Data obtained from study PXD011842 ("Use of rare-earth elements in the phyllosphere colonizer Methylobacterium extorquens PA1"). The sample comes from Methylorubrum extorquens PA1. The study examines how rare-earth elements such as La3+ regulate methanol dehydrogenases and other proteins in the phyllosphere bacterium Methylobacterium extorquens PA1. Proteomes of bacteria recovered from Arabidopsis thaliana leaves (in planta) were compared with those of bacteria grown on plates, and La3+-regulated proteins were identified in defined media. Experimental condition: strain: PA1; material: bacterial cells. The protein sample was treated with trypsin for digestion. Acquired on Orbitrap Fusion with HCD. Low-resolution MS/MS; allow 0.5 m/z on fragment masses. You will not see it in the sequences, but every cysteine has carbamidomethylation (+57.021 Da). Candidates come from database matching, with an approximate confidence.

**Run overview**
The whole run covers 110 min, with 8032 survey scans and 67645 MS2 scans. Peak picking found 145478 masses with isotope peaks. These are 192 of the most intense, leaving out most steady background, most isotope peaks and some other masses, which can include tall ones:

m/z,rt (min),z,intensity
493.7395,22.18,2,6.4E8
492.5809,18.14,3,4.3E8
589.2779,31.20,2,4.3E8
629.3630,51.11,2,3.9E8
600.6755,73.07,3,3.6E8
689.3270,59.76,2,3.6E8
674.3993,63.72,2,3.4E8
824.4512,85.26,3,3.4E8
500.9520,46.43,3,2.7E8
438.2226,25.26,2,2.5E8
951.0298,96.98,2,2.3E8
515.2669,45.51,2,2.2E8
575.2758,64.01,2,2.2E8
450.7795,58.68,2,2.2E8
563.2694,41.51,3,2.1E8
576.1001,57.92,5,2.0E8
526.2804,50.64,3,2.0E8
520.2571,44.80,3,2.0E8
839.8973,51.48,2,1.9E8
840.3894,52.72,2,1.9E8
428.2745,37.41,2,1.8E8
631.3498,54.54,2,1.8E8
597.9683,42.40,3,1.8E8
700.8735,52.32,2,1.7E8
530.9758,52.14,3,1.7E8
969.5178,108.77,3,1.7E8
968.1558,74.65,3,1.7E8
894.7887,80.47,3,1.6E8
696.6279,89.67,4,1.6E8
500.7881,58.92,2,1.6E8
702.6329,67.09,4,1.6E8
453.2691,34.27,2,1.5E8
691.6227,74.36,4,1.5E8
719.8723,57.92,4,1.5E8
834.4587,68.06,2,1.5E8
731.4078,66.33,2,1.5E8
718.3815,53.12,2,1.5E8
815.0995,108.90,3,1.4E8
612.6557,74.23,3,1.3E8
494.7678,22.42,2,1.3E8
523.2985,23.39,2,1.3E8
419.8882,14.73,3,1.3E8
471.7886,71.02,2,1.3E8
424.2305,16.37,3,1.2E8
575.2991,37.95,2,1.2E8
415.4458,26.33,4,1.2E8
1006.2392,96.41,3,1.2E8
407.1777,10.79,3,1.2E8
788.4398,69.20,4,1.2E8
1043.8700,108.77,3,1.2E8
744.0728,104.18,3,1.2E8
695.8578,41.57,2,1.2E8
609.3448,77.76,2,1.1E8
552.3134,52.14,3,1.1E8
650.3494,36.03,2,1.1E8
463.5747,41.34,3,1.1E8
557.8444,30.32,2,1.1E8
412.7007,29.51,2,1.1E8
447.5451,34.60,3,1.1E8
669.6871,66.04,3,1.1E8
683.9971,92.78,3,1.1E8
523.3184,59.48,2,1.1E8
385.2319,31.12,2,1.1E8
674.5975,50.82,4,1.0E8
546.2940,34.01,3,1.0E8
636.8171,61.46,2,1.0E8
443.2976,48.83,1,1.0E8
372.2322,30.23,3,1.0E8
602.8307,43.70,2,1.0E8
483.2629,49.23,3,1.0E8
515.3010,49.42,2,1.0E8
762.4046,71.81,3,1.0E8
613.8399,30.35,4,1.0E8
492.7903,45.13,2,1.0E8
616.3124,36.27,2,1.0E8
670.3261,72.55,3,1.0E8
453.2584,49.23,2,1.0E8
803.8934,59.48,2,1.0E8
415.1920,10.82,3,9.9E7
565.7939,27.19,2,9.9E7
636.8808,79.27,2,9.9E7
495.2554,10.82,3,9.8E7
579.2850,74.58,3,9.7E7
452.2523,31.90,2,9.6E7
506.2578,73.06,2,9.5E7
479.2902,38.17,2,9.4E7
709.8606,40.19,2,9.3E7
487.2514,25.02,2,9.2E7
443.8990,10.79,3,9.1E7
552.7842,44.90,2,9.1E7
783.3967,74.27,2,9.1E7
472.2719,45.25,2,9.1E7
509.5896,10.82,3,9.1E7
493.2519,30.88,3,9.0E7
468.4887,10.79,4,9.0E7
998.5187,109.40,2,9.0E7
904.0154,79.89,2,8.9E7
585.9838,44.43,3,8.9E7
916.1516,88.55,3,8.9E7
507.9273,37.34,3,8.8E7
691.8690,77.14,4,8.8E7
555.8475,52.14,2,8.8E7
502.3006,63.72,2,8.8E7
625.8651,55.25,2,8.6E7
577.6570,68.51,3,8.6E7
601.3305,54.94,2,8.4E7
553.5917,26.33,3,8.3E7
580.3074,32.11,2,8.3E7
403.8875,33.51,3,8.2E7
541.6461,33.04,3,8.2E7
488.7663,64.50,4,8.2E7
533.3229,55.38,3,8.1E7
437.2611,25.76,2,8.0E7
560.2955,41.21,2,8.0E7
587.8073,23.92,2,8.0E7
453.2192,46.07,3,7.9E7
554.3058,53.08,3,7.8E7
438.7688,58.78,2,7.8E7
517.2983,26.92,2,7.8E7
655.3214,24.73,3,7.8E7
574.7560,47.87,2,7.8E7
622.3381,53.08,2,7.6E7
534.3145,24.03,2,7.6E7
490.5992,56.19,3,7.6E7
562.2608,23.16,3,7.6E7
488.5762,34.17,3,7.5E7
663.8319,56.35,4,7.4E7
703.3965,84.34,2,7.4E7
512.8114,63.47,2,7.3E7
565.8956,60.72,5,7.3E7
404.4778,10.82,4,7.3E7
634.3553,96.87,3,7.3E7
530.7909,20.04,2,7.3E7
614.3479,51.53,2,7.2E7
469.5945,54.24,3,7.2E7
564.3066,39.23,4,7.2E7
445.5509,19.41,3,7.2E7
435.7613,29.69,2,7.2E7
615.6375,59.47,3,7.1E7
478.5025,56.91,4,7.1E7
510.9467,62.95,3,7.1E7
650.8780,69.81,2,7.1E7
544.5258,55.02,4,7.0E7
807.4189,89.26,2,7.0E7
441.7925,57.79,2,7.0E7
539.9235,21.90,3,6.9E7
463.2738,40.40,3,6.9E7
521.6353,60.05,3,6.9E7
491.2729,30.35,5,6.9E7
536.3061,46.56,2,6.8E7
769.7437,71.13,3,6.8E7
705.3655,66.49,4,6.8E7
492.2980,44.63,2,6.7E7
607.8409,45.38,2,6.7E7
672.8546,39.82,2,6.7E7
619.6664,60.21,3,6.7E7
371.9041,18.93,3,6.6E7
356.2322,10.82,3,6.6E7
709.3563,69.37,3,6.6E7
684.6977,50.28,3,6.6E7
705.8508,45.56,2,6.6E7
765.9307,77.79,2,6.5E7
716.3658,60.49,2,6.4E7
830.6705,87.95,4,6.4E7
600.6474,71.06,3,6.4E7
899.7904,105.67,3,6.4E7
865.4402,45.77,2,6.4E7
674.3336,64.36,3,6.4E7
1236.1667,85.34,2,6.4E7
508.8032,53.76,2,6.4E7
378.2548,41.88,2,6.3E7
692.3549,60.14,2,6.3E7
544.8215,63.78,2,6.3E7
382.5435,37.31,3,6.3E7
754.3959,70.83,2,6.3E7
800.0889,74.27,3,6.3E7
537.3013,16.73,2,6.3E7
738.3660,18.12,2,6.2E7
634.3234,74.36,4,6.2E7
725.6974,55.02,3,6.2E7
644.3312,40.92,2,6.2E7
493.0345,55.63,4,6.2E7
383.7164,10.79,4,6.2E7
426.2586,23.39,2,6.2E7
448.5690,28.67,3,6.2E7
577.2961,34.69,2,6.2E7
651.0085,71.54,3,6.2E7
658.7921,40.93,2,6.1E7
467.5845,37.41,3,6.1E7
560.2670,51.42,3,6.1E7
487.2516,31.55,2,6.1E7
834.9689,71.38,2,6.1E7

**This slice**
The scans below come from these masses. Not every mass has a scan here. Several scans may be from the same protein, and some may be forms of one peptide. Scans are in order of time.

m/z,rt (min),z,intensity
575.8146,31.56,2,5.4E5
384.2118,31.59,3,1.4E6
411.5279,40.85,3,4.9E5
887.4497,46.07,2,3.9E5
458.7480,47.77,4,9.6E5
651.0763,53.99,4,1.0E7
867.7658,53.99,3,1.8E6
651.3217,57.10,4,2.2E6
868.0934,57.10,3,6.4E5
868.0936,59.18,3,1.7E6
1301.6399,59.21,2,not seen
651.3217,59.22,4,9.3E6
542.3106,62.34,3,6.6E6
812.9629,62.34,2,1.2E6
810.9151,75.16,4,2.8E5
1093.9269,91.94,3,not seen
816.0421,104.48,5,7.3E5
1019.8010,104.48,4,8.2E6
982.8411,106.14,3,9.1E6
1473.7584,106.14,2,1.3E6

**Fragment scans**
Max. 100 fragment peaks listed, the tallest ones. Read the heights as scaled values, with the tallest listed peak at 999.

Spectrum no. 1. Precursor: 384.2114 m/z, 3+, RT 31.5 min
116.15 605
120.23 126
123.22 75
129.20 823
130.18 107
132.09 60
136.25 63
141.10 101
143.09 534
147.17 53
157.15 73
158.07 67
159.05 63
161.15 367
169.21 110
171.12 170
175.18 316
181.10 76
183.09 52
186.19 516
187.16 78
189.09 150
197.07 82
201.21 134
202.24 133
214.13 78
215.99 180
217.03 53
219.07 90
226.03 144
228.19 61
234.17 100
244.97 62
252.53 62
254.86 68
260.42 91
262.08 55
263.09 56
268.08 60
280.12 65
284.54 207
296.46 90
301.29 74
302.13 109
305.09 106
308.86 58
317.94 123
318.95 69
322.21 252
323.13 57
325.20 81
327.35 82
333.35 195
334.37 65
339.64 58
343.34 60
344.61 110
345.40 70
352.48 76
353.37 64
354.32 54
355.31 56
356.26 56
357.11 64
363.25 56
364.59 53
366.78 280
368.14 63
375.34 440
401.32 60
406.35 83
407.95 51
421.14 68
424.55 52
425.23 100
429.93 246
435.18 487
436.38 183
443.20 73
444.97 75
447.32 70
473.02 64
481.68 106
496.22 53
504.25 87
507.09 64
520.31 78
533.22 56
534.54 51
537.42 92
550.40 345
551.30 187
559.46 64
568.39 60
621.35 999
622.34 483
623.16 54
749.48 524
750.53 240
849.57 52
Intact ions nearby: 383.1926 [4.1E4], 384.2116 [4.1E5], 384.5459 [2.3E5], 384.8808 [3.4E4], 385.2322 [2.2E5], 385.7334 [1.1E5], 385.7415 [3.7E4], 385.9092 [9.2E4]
Match: STNVKADLFR [almost certain, 99%]
Source protein: Regulatory protein PhyR (phyR, A0A1S1P885, Methylorubrum extorquens)
Ions assigned:
m/z 120.23: imm F
m/z 157.15: y1-H2O
m/z 161.15: a2
m/z 171.12: b2-H2O
m/z 175.18: y1
m/z 189.09: b2
m/z 322.21: y2
m/z 375.34: y6^2
m/z 406.35: b8-H2O^2
m/z 425.23: y7^2
m/z 435.18: y3
m/z 436.38: y3 iso1
m/z 481.68: y8^2
m/z 550.40: y4
m/z 621.35: y5
m/z 622.34: y5 iso1
m/z 749.48: y6
m/z 750.53: y6 iso1

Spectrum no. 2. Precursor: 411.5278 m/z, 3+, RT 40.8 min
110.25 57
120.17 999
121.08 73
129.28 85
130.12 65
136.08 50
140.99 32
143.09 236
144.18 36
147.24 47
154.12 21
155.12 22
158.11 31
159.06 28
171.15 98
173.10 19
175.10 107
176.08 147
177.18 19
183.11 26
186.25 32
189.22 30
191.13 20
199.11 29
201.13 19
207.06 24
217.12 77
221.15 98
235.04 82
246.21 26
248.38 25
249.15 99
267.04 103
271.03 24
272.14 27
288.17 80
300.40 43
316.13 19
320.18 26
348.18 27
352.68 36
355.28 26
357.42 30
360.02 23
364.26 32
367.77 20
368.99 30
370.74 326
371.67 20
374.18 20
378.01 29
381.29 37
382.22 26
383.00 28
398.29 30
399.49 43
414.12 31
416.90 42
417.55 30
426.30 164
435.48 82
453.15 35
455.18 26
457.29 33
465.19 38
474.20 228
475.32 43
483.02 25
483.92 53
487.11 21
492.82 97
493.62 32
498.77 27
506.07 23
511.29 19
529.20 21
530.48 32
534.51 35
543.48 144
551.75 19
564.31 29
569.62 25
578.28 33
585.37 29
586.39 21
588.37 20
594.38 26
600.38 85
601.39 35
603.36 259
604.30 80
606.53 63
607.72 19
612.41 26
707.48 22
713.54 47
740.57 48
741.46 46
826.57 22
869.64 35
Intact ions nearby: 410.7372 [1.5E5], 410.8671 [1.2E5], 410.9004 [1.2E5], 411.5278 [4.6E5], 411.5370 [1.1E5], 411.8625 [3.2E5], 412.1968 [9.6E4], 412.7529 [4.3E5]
Match: FTDEHEWLR [almost certain, 99%]
Source protein: Glycine cleavage system H protein (gcvH, A9W103, Methylorubrum extorquens)
Ions assigned:
m/z 120.17: imm F
m/z 175.10: y1
m/z 221.15: a2
m/z 249.15: b2
m/z 288.17: y2
m/z 364.26: b3
m/z 370.74: y5^2
m/z 426.30: y6-H2O^2
m/z 435.48: y6^2
m/z 474.20: y3
m/z 475.32: y3 iso1
m/z 492.82: y7^2
m/z 543.48: y8^2
m/z 603.36: y4
m/z 604.30: y4 iso1

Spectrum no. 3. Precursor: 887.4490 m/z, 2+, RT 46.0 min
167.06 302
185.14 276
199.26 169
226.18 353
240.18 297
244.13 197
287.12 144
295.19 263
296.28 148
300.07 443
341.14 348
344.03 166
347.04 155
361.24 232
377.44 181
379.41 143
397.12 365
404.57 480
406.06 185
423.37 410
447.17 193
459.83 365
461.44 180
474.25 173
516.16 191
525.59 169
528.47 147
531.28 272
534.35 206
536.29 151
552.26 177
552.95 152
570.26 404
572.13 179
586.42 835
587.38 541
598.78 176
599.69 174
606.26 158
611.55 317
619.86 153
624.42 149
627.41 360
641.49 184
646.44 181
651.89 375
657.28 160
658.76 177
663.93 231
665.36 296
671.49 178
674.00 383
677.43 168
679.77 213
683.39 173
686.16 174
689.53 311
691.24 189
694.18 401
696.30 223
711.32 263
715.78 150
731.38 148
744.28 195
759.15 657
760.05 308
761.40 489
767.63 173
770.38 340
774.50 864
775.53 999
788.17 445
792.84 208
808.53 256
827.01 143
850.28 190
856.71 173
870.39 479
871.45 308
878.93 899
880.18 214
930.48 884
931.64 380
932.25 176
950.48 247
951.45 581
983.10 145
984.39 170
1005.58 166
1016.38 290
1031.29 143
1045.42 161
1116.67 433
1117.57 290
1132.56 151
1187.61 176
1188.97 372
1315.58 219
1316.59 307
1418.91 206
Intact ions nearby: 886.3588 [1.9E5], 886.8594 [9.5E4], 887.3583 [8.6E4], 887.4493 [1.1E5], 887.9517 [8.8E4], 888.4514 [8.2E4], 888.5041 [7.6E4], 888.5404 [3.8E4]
Match: QAGTTQASVGVGMPGAVSR [almost certain, 99%]
Source protein: Putative kinase (Mak-like) /transcriptional regulator, actin-like ATPase domain (NagC/XylR (ROK) familiy) (TK0001_3549, A0A2N9AS30, Methylorubrum extorquens)
Ions assigned:
m/z 240.18: b3-NH3
m/z 341.14: b4-NH3
m/z 361.24: y3
m/z 570.26: b6-NH3
m/z 586.42: y6
m/z 774.50: y8
m/z 788.17: y17^2
m/z 930.48: y10
m/z 931.64: y10 iso1
m/z 1116.67: y12
m/z 1117.57: y12 iso1
m/z 1187.61: y13

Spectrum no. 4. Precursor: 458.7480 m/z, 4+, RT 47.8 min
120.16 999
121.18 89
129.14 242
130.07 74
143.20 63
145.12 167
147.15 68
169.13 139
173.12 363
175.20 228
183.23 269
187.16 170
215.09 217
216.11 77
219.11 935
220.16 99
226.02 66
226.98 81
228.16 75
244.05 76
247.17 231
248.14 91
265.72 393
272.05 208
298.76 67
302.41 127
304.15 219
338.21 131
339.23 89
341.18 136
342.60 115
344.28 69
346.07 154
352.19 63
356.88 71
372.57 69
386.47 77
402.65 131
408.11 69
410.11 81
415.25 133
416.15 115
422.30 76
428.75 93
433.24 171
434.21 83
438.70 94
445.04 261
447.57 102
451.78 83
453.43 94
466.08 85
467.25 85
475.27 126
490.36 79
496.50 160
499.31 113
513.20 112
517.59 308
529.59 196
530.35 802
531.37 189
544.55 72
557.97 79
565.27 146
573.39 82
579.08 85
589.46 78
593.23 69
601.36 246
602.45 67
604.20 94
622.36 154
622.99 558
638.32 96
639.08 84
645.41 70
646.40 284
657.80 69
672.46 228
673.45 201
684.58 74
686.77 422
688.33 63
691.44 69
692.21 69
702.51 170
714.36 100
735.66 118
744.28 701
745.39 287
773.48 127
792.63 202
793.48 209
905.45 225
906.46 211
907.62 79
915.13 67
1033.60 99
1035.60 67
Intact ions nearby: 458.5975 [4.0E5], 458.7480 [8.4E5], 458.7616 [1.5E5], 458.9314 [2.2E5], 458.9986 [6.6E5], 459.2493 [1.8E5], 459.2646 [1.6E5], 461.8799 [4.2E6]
Match: VFVDGAPIKLTSHEYR [almost certain, 99%]
Source protein: Putative DNA-binding response regulator in two-component regulatory system (TK0001_4608, A0A2N9AVE5, Methylorubrum extorquens)
Ions assigned:
m/z 120.16: imm F
m/z 175.20: y1
m/z 219.11: a2
m/z 247.17: b2
m/z 338.21: y2
m/z 453.43: y7^2
m/z 467.25: y3
m/z 517.59: y8^2
m/z 589.46: b6
m/z 604.20: y4
m/z 622.36: y10^2
m/z 686.77: y12^2
m/z 691.44: y5
m/z 744.28: y13^2
m/z 792.63: y6
m/z 793.48: y14^2
m/z 905.45: y7
m/z 1033.60: y8

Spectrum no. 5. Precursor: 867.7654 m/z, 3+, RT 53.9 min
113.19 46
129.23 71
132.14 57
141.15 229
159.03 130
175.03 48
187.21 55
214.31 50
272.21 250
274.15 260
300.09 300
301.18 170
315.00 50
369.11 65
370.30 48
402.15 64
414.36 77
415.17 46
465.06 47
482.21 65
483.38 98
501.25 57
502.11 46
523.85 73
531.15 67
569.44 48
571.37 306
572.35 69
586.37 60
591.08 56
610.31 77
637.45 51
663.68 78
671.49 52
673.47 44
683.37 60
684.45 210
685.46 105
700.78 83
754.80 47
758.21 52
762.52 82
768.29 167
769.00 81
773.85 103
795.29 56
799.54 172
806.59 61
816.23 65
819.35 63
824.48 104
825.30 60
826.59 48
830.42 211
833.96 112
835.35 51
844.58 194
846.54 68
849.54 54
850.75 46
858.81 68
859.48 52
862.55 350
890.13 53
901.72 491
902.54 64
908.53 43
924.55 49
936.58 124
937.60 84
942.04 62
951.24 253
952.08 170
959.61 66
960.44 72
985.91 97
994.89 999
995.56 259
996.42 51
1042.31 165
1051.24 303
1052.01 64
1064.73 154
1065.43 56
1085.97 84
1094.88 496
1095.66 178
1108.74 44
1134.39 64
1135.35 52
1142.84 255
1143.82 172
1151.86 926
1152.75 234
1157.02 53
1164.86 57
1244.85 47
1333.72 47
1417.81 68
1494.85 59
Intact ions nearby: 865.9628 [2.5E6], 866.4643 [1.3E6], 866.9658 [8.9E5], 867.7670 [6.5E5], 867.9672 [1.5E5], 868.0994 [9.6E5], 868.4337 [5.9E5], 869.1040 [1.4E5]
Match: IWNSLSVNGHSDQVQHDLPAEVR [almost certain, 99%]
Source protein: Regulatory protein PhyR (phyR, A0A1S1P885, Methylorubrum extorquens)
Ions assigned:
m/z 159.03: imm W
m/z 175.03: y1
m/z 272.21: a2
m/z 274.15: y2
m/z 300.09: b2
m/z 414.36: b3
m/z 483.38: b4-H2O
m/z 501.25: b4
m/z 571.37: y5
m/z 572.35: y5 iso1
m/z 683.37: b6-H2O
m/z 684.45: y6
m/z 685.46: y6 iso1
m/z 768.29: y21^3
m/z 799.54: y7
m/z 816.23: y14^2
m/z 824.48: b15-H2O^2 or y22-H2O^3
m/z 830.42: y22^3
m/z 844.58: y15^2
m/z 901.72: y16^2
m/z 936.58: y8
m/z 937.60: y8 iso1
m/z 951.24: y17^2
m/z 959.61: b17^2
m/z 994.89: y18^2
m/z 1042.31: y19-H2O^2
m/z 1051.24: y19^2
m/z 1064.73: y9 or b19^2
m/z 1085.97: y20-H2O^2 or y20-NH3^2
m/z 1094.88: y20^2
m/z 1108.74: b10
m/z 1142.84: y21-H2O^2
m/z 1151.86: y21^2
m/z 1164.86: b21^2
m/z 1244.85: y22^2

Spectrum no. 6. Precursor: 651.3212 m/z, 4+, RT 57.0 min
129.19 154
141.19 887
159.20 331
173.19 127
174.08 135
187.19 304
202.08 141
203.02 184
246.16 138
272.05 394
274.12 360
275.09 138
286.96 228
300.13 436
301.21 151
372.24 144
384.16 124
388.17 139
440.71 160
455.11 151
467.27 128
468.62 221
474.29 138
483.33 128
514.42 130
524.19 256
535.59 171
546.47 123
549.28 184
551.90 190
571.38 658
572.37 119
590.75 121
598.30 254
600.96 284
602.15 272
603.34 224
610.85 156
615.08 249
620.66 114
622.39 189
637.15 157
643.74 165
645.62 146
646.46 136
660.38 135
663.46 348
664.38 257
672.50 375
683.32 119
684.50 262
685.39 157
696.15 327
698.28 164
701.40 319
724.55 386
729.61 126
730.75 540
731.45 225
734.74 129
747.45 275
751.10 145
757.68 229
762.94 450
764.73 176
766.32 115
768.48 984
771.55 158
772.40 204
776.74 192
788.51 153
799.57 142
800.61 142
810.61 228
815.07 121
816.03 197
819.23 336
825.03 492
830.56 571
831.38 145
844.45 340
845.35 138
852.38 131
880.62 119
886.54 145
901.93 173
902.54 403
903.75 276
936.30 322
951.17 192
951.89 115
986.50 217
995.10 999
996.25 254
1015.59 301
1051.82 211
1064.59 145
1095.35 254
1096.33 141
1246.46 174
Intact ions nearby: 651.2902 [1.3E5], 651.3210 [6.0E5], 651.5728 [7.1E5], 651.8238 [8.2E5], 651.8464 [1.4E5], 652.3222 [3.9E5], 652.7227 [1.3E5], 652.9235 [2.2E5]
Against scan 5, the neutral mass is about 0.98 Da heavier. Recurring here: scan 5's y8, y14^2, y15^2, y16^2, y18^2, y20^2, y21^3 and y22^3.
Match: IWNSLSVN(deam)GHSDQVQHDLPAEVR [almost certain, 98%]
Source protein: Regulatory protein PhyR (phyR, A0A1S1P885, Methylorubrum extorquens)
Ions assigned:
m/z 159.20: imm W
m/z 272.05: a2
m/z 274.12: y2
m/z 300.13: b2
m/z 474.29: y4
m/z 571.38: y5
m/z 572.37: y5 iso1
m/z 683.32: b6-H2O
m/z 684.50: y6
m/z 701.40: b6
m/z 730.75: y20^3
m/z 747.45: y13^2
m/z 768.48: y21^3
m/z 799.57: y7
m/z 816.03: y14^2
m/z 830.56: y22^3
m/z 844.45: y15^2
m/z 901.93: y16^2
m/z 936.30: y8
m/z 995.10: y18^2
m/z 1051.82: y19^2
m/z 1064.59: y9
m/z 1095.35: y20^2

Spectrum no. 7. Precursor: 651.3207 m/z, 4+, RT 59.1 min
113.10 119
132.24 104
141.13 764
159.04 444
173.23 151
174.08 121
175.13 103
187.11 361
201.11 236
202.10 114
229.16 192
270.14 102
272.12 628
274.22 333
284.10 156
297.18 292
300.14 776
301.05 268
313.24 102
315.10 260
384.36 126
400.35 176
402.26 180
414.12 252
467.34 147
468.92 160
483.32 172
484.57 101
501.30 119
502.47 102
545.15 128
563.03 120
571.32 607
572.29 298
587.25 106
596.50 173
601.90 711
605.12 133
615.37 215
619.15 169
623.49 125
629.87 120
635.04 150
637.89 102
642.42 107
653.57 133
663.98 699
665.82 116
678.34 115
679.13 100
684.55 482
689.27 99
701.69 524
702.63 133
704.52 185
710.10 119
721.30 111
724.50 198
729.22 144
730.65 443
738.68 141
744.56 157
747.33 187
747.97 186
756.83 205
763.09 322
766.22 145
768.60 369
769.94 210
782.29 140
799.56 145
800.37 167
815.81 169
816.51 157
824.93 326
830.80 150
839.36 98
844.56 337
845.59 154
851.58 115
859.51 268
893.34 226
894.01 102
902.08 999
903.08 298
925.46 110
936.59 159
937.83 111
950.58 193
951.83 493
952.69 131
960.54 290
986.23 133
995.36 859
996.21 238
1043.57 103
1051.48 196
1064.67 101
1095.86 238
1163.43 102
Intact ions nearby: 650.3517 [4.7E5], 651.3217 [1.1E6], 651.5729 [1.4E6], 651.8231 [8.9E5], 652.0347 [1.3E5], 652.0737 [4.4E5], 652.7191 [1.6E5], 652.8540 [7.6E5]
The same precursor as scan 6, but 2 min later. The peaks in common include that scan's y9, y13^2, y15^2, y16^2, y18^2, y19^2, y20^3 and y21^3.
Match: IWNSLSVN(deam)GHSDQVQHDLPAEVR [highly likely, 85%]; or IWNSLSVNGHSDQ(deam)VQHDLPAEVR [less likely, 10%]
Source protein: Regulatory protein PhyR (phyR, A0A1S1P885, Methylorubrum extorquens)
Ions assigned under the best match:
m/z 159.04: imm W
m/z 272.12: a2
m/z 274.22: y2
m/z 300.14: b2
m/z 414.12: b3
m/z 483.32: b4-H2O
m/z 501.30: b4
m/z 571.32: y5
m/z 572.29: y5 iso1
m/z 601.90: y16^3
m/z 663.98: y18^3
m/z 684.55: y6
m/z 701.69: y19^3
m/z 730.65: y20^3
m/z 747.33: y13^2
m/z 768.60: y21^3
m/z 769.94: b14^2
m/z 799.56: y7
m/z 800.37: b7
m/z 844.56: y15^2
m/z 902.08: y16^2
m/z 936.59: y8
m/z 951.83: y17^2
m/z 995.36: y18^2
m/z 1051.48: y19^2
m/z 1064.67: y9

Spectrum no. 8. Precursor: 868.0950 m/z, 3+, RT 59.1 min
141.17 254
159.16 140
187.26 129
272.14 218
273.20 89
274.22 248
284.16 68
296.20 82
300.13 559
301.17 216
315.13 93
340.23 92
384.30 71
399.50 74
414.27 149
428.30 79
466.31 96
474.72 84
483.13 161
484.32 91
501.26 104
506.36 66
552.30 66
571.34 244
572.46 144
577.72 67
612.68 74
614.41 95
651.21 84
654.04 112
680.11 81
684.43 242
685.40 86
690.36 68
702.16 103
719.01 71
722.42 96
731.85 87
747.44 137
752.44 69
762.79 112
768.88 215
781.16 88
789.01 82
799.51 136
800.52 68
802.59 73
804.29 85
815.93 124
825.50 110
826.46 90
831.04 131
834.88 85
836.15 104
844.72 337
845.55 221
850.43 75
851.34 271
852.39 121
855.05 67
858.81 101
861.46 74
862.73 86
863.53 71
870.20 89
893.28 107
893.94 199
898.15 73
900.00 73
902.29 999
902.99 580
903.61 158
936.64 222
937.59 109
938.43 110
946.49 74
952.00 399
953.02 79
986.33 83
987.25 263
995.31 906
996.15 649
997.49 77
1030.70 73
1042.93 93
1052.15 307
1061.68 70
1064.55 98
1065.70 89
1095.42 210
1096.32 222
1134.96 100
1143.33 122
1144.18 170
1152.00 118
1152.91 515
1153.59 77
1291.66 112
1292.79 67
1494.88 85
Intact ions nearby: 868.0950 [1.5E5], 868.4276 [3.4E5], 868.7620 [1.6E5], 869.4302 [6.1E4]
Same neutral mass as scan 6, in a different charge state, but 2 min later. Recurring here: scan 6's y6, y7, y8, y9, y13^2, y14^2, y15^2 and y18^2.
Match: IWNSLSVN(deam)GHSDQVQHDLPAEVR [highly likely, 95%]
Source protein: Regulatory protein PhyR (phyR, A0A1S1P885, Methylorubrum extorquens)
Ions assigned:
m/z 159.16: imm W
m/z 272.14: a2
m/z 274.22: y2
m/z 300.13: b2
m/z 414.27: b3
m/z 501.26: b4
m/z 571.34: y5
m/z 614.41: b5
m/z 684.43: y6
m/z 685.40: y6 iso1
m/z 747.44: y13^2
m/z 799.51: y7
m/z 815.93: y14^2
m/z 844.72: y15^2
m/z 902.29: y16^2 or b16^2
m/z 936.64: y8
m/z 937.59: y8 iso1
m/z 995.31: y18^2
m/z 1064.55: y9
m/z 1152.00: y21^2
m/z 1291.66: y11
m/z 1292.79: y11 iso1

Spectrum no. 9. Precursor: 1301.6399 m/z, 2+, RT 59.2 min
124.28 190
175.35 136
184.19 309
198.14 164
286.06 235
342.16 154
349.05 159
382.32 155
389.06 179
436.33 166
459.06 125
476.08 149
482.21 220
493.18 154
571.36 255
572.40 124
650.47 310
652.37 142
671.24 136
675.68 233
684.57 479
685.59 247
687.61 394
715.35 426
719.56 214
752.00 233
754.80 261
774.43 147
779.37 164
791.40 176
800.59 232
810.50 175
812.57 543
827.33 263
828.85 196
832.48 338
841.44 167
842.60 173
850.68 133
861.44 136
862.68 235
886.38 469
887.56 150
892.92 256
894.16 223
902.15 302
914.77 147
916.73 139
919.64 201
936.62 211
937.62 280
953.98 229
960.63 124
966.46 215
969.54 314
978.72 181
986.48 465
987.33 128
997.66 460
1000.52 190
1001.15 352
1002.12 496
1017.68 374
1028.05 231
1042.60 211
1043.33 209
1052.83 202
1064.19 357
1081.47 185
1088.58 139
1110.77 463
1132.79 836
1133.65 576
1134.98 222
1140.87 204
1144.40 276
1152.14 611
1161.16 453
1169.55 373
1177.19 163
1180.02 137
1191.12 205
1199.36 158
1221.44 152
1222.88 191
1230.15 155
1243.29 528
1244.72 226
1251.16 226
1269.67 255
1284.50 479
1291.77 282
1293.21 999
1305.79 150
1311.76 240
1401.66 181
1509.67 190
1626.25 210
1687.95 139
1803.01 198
The same neutral mass as scan 8, in a different charge state and at about the same time. The peaks in common include that scan's y5, y6, y8, y11 and y21^2.
Match: IWNSLSVN(deam)GHSDQVQHDLPAEVR [highly likely, 90%]
Source protein: Regulatory protein PhyR (phyR, A0A1S1P885, Methylorubrum extorquens)
Ions assigned:
m/z 175.35: y1
m/z 571.36: y5
m/z 572.40: y5 iso1
m/z 684.57: y6
m/z 685.59: y6 iso1
m/z 800.59: b7
m/z 902.15: y16^2
m/z 936.62: y8
m/z 1081.47: a10
m/z 1152.14: y21^2
m/z 1291.77: y11
m/z 1311.76: b12
m/z 1687.95: y15
m/z 1803.01: y16

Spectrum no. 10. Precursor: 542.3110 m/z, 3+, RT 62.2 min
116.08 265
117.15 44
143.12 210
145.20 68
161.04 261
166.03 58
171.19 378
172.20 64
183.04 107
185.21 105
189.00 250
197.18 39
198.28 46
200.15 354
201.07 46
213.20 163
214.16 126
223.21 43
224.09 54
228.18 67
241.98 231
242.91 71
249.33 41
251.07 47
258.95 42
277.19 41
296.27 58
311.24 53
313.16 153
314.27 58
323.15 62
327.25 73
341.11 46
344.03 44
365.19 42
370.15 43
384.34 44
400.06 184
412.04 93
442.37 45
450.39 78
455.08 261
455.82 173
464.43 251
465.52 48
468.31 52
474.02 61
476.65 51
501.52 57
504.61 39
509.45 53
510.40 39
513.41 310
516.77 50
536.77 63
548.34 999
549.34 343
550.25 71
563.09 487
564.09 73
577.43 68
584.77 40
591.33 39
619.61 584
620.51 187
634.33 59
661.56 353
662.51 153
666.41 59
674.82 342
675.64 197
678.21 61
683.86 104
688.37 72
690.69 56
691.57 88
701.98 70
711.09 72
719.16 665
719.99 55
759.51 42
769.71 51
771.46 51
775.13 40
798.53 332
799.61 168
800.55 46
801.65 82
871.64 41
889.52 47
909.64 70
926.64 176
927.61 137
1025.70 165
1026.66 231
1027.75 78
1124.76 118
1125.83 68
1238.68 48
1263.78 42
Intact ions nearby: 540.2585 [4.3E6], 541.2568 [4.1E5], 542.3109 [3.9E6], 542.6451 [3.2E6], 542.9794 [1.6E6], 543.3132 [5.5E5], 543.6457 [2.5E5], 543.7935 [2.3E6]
Match: STAQLVVQHLPYLR [almost certain, 99%]
Source protein: Regulatory protein PhyR (phyR, A0A1S1P885, Methylorubrum extorquens)
Ions assigned:
m/z 161.04: a2
m/z 171.19: b2-H2O
m/z 189.00: b2
m/z 400.06: y6^2
m/z 501.52: b5
m/z 513.41: y8^2
m/z 548.34: y4
m/z 549.34: y4 iso1
m/z 563.09: y9^2
m/z 619.61: y10^2
m/z 661.56: y5
m/z 662.51: y5 iso1
m/z 683.86: y11^2
m/z 719.16: y12^2
m/z 769.71: y13^2
m/z 798.53: y6
m/z 799.61: y6 iso1
m/z 926.64: y7
m/z 1025.70: y8
m/z 1124.76: y9
m/z 1125.83: y9 iso1

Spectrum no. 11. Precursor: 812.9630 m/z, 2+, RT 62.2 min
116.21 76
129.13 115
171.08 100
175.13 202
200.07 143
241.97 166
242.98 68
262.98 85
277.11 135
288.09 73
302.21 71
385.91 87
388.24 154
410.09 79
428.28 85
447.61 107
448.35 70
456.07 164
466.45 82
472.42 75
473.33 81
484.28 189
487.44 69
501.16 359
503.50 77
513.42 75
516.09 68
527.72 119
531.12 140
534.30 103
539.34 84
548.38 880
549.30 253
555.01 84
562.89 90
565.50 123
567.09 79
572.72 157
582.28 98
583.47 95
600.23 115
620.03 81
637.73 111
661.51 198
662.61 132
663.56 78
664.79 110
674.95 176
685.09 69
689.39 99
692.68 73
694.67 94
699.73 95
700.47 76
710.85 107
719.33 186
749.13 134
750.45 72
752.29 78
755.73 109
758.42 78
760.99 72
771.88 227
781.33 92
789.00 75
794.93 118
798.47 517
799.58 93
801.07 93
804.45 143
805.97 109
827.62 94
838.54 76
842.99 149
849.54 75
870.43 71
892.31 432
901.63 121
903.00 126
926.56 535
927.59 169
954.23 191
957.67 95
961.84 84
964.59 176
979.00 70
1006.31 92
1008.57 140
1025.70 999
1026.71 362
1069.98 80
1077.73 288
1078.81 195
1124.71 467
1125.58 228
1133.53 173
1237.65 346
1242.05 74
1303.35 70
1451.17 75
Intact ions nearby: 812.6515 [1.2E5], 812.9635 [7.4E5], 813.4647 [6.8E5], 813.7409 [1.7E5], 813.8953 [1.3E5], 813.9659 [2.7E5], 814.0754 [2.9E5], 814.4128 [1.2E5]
The same neutral mass as scan 10, at another charge and at about the same time. Shared peaks include scan 10's y4, y5, y6, y7, y8, y8^2, y9 and y9^2.
Match: STAQLVVQHLPYLR [almost certain, 99%]
Source protein: Regulatory protein PhyR (phyR, A0A1S1P885, Methylorubrum extorquens)
Ions assigned:
m/z 171.08: b2-H2O
m/z 175.13: y1
m/z 388.24: b4
m/z 473.33: a5
m/z 484.28: b5-NH3
m/z 501.16: b5
m/z 513.42: y8^2
m/z 548.38: y4
m/z 549.30: y4 iso1
m/z 562.89: y9^2
m/z 582.28: b6-H2O
m/z 661.51: y5
m/z 798.47: y6
m/z 799.58: y6 iso1
m/z 827.62: b8
m/z 926.56: y7
m/z 927.59: y7 iso1
m/z 964.59: b9
m/z 1008.57: y8-NH3
m/z 1025.70: y8
m/z 1026.71: y8 iso1
m/z 1077.73: b10
m/z 1078.81: b10 iso1
m/z 1124.71: y9
m/z 1125.58: y9 iso1
m/z 1237.65: y10

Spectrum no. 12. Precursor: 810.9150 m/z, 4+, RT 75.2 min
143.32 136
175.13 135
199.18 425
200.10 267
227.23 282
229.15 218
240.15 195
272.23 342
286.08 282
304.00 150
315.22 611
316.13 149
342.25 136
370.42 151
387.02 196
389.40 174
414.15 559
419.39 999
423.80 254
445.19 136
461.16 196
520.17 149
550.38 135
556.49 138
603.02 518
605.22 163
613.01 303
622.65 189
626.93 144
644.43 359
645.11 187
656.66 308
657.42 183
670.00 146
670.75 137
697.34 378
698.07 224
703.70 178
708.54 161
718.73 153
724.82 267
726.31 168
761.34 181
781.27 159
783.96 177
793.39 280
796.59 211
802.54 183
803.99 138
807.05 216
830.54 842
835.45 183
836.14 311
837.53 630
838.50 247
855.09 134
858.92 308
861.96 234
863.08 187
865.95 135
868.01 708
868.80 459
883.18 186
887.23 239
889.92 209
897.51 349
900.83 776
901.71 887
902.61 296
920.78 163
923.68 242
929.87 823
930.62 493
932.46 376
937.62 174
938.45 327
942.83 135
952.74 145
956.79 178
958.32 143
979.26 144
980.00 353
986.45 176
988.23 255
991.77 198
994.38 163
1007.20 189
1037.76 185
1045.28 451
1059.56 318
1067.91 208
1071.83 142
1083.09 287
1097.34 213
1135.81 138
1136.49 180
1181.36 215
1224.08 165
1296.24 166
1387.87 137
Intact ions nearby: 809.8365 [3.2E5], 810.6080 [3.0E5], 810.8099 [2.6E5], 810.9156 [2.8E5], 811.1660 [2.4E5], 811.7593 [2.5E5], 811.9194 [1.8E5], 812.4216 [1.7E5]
Match: LLDAQVIDGDIIDGHVIDGETVDPPKGGEPR [almost certain, 99%]
Source protein: Uncharacterized protein (BK022_26090, A0A1S1NV01, Methylorubrum extorquens)
Ions assigned:
m/z 175.13: y1
m/z 199.18: a2
m/z 227.23: b2
m/z 272.23: y2
m/z 342.25: b3
m/z 419.39: y8^2
m/z 670.00: y13^2
m/z 783.96: y15^2
m/z 830.54: y24^3
m/z 837.53: y8
m/z 838.50: y8 iso1
m/z 868.01: y25^3
m/z 900.83: y26^3
m/z 930.62: y18^2
m/z 988.23: y19^2
m/z 1045.28: b20^2

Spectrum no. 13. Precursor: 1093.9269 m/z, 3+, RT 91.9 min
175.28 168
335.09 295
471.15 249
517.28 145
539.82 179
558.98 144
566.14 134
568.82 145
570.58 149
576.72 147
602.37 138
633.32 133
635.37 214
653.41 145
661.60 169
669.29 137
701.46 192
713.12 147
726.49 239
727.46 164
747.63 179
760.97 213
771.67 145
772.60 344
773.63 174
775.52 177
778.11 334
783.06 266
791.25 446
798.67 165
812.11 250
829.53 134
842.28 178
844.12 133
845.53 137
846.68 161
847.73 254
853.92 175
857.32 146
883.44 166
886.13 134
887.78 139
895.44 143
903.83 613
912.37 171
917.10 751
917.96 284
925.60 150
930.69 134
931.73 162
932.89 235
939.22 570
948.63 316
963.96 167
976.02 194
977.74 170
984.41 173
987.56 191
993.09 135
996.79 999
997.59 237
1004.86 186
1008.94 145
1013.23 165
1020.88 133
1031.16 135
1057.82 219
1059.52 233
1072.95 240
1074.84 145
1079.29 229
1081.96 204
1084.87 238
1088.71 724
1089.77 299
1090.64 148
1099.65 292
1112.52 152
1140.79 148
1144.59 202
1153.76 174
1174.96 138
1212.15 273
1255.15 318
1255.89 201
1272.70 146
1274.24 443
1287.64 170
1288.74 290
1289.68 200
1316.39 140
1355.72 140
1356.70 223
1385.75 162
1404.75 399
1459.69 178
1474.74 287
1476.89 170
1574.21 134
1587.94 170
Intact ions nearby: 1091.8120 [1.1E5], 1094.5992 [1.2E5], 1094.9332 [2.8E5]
Match: IASESKRPGLILADIQLADGSSGLDAVNDLLK [almost certain, 99%]
Source protein: Regulatory protein PhyR (phyR, A0A1S1P885, Methylorubrum extorquens)
Ions assigned:
m/z 602.37: y5
m/z 701.46: y6
m/z 726.49: b14^2
m/z 772.60: y7 or b7
m/z 783.06: b15^2
m/z 903.83: b17^2
m/z 931.73: y27^3 or b28^3
m/z 939.22: b18^2
m/z 996.79: b19^2
m/z 1057.82: y10
m/z 1112.52: b22^2 or y22-H2O^2
m/z 1140.79: b23^2
m/z 1144.59: y11
m/z 1255.15: y25^2 or b25^2
m/z 1288.74: y13
m/z 1289.68: y13 iso1
m/z 1385.75: y14-H2O
m/z 1474.74: y15
m/z 1587.94: y16

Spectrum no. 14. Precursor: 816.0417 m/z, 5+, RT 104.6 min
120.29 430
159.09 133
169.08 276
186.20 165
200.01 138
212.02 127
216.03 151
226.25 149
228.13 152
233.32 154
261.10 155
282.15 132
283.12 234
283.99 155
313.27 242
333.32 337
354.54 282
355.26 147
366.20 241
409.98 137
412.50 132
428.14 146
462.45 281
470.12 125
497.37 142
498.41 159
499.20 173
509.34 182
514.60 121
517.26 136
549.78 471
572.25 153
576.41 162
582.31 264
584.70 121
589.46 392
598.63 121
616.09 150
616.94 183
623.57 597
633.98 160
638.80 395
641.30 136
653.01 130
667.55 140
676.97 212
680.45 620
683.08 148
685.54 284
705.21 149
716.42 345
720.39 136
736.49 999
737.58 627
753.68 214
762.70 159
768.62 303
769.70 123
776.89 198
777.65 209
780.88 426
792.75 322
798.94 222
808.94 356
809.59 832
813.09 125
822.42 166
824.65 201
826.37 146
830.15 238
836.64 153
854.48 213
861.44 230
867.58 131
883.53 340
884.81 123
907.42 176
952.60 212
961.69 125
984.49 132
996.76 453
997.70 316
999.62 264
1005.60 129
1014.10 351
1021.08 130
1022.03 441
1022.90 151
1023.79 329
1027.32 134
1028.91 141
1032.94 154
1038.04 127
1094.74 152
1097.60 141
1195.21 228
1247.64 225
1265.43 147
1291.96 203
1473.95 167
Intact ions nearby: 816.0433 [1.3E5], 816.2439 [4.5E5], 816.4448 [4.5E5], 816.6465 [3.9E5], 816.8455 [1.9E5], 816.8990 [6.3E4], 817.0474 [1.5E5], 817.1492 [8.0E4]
Match: FLTGERPEPAFLIAKPFQPANVSAVISQALFFQQSAR [highly likely, 90%]
Source protein: Regulatory protein PhyR (phyR, A0A1S1P885, Methylorubrum extorquens)
Ions assigned:
m/z 120.29: imm F
m/z 233.32: a2
m/z 333.32: y3
m/z 514.60: b9^2
m/z 549.78: b10^2
m/z 589.46: y5
m/z 598.63: y10^2
m/z 623.57: b11^2
m/z 736.49: y6
m/z 808.94: b22^3
m/z 883.53: y7
m/z 884.81: b16^2
m/z 996.76: y8
m/z 997.70: y8 iso1
m/z 999.62: a9
m/z 1022.03: b18^2
m/z 1291.96: b24^2

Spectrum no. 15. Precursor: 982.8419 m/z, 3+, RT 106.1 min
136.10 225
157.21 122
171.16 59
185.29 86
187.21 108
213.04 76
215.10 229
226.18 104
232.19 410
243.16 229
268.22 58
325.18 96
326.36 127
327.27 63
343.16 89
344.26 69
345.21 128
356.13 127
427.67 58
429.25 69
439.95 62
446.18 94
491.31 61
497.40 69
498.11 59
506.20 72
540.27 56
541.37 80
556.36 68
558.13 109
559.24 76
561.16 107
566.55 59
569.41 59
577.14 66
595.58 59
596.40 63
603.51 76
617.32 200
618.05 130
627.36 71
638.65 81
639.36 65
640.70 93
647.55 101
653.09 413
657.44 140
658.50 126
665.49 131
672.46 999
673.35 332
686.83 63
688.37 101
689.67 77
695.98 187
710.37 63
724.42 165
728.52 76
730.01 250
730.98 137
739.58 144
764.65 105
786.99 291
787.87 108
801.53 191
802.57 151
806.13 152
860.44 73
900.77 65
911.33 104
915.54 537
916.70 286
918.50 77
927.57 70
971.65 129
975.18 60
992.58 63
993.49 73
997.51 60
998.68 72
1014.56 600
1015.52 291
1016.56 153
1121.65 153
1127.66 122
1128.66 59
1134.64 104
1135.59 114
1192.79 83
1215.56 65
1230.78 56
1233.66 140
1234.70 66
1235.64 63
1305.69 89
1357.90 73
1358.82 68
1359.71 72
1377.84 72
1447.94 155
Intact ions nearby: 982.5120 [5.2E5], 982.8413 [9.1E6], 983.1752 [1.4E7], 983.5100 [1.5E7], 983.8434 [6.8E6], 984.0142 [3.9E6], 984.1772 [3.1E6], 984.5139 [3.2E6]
Match: ALTGSQVAGDAYVAATLETLVNEPETLGR [almost certain, 99%]
Source protein: Regulatory protein PhyR (phyR, A0A1S1P885, Methylorubrum extorquens)
Ions assigned:
m/z 136.10: imm Y
m/z 157.21: a2 or y1-H2O
m/z 185.29: b2
m/z 232.19: y2
m/z 268.22: b3-H2O
m/z 325.18: b4-H2O
m/z 343.16: b4
m/z 345.21: y3
m/z 540.27: b6-H2O
m/z 541.37: b6-NH3
m/z 639.36: b7-H2O
m/z 653.09: b14^2
m/z 657.44: b7
m/z 672.46: y6
m/z 673.35: y6 iso1
m/z 688.37: b15^2
m/z 710.37: b8-H2O
m/z 728.52: b8
m/z 730.01: b16-H2O^2
m/z 801.53: y7
m/z 915.54: y8
m/z 916.70: y8 iso1
m/z 971.65: b11
m/z 1014.56: y9
m/z 1015.52: y9 iso1
m/z 1127.66: y10
m/z 1128.66: y10 iso1
m/z 1134.64: b12
m/z 1233.66: b13
m/z 1234.70: b13 iso1
m/z 1377.84: b28-H2O^2

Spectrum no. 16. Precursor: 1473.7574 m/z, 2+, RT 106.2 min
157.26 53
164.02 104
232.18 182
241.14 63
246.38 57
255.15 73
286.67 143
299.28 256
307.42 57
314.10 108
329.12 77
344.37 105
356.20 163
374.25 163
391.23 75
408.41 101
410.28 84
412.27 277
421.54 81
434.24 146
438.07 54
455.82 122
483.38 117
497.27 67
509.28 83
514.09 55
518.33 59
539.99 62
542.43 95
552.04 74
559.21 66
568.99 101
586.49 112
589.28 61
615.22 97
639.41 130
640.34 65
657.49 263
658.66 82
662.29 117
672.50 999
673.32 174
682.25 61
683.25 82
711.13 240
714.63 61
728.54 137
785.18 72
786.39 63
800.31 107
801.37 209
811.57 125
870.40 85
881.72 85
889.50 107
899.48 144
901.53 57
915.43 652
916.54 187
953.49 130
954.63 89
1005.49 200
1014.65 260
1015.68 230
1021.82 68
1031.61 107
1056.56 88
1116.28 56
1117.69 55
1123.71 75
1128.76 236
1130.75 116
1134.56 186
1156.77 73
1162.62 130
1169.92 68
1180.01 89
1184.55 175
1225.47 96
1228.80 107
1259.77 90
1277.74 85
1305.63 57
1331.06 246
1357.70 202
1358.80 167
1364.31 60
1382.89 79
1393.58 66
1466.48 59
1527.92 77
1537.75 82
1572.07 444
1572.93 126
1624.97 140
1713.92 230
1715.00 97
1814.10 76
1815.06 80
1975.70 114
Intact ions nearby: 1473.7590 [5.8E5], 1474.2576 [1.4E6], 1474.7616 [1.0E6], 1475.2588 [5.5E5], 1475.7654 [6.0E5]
Same neutral mass as scan 15, in a different charge state and at about the same time. Shared peaks include that scan's b7, b8, b12, y2, y6, y7, y8 and y9.
Match: ALTGSQVAGDAYVAATLETLVNEPETLGR [almost certain, 99%]
Source protein: Regulatory protein PhyR (phyR, A0A1S1P885, Methylorubrum extorquens)
Ions assigned:
m/z 232.18: y2
m/z 412.27: b5-H2O
m/z 639.41: b7-H2O
m/z 657.49: b7
m/z 658.66: b7 iso1
m/z 672.50: y6
m/z 673.32: y6 iso1
m/z 728.54: b8
m/z 801.37: y7
m/z 915.43: y8
m/z 916.54: y8 iso1
m/z 953.49: b11-H2O
m/z 1014.65: y9
m/z 1117.69: b12-NH3
m/z 1134.56: b12
m/z 1228.80: y11
m/z 1357.70: y12
m/z 1358.80: y12 iso1
m/z 1572.07: y14
m/z 1572.93: y14 iso1
m/z 1624.97: y15-H2O
m/z 1713.92: y16
m/z 1715.00: y16 iso1

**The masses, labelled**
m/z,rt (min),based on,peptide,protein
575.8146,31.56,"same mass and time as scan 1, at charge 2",STNVKADLFR,phyR
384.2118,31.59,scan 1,STNVKADLFR,phyR
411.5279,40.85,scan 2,FTDEHEWLR,gcvH
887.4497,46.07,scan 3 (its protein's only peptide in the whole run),QAGTTQASVGVGMPGAVSR,"Putative kinase (Mak-like) /transcriptional regulator, actin-like ATPase domain (NagC/XylR (ROK) familiy) (A0A2N9AS30) (rests on one peptide)"
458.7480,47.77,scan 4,VFVDGAPIKLTSHEYR,Putative DNA-binding response regulator in two-component regulatory system (A0A2N9AVE5)
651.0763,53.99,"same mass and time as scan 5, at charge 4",IWNSLSVNGHSDQVQHDLPAEVR,phyR
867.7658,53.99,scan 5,IWNSLSVNGHSDQVQHDLPAEVR,phyR
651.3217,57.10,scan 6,IWNSLSVN(deam)GHSDQVQHDLPAEVR,phyR
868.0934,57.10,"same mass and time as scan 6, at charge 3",IWNSLSVN(deam)GHSDQVQHDLPAEVR,phyR
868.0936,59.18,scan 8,IWNSLSVN(deam)GHSDQVQHDLPAEVR,phyR
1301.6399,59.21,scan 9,IWNSLSVN(deam)GHSDQVQHDLPAEVR,phyR
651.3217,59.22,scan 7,IWNSLSVN(deam)GHSDQVQHDLPAEVR (site uncertain),phyR
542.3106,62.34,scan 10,STAQLVVQHLPYLR,phyR
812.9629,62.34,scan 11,STAQLVVQHLPYLR,phyR
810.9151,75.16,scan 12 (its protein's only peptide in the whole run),LLDAQVIDGDIIDGHVIDGETVDPPKGGEPR,Uncharacterized protein (A0A1S1NV01) (rests on one peptide)
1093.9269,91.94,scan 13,IASESKRPGLILADIQLADGSSGLDAVNDLLK,phyR
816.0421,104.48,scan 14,FLTGERPEPAFLIAKPFQPANVSAVISQALFFQQSAR,phyR
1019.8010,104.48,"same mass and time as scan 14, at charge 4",FLTGERPEPAFLIAKPFQPANVSAVISQALFFQQSAR,phyR
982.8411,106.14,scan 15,ALTGSQVAGDAYVAATLETLVNEPETLGR,phyR
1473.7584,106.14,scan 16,ALTGSQVAGDAYVAATLETLVNEPETLGR,phyR

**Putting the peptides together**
- Scans 1, 5, 6, 7, 8, 9, 10, 11, 13, 14, 15 and 16: 6 peptides of Regulatory protein PhyR (phyR, A0A1S1P885, Methylorubrum extorquens). These scans cover residues 2-15, 20-58, 63-85, 177-208 and 224-260 of its 267 residues.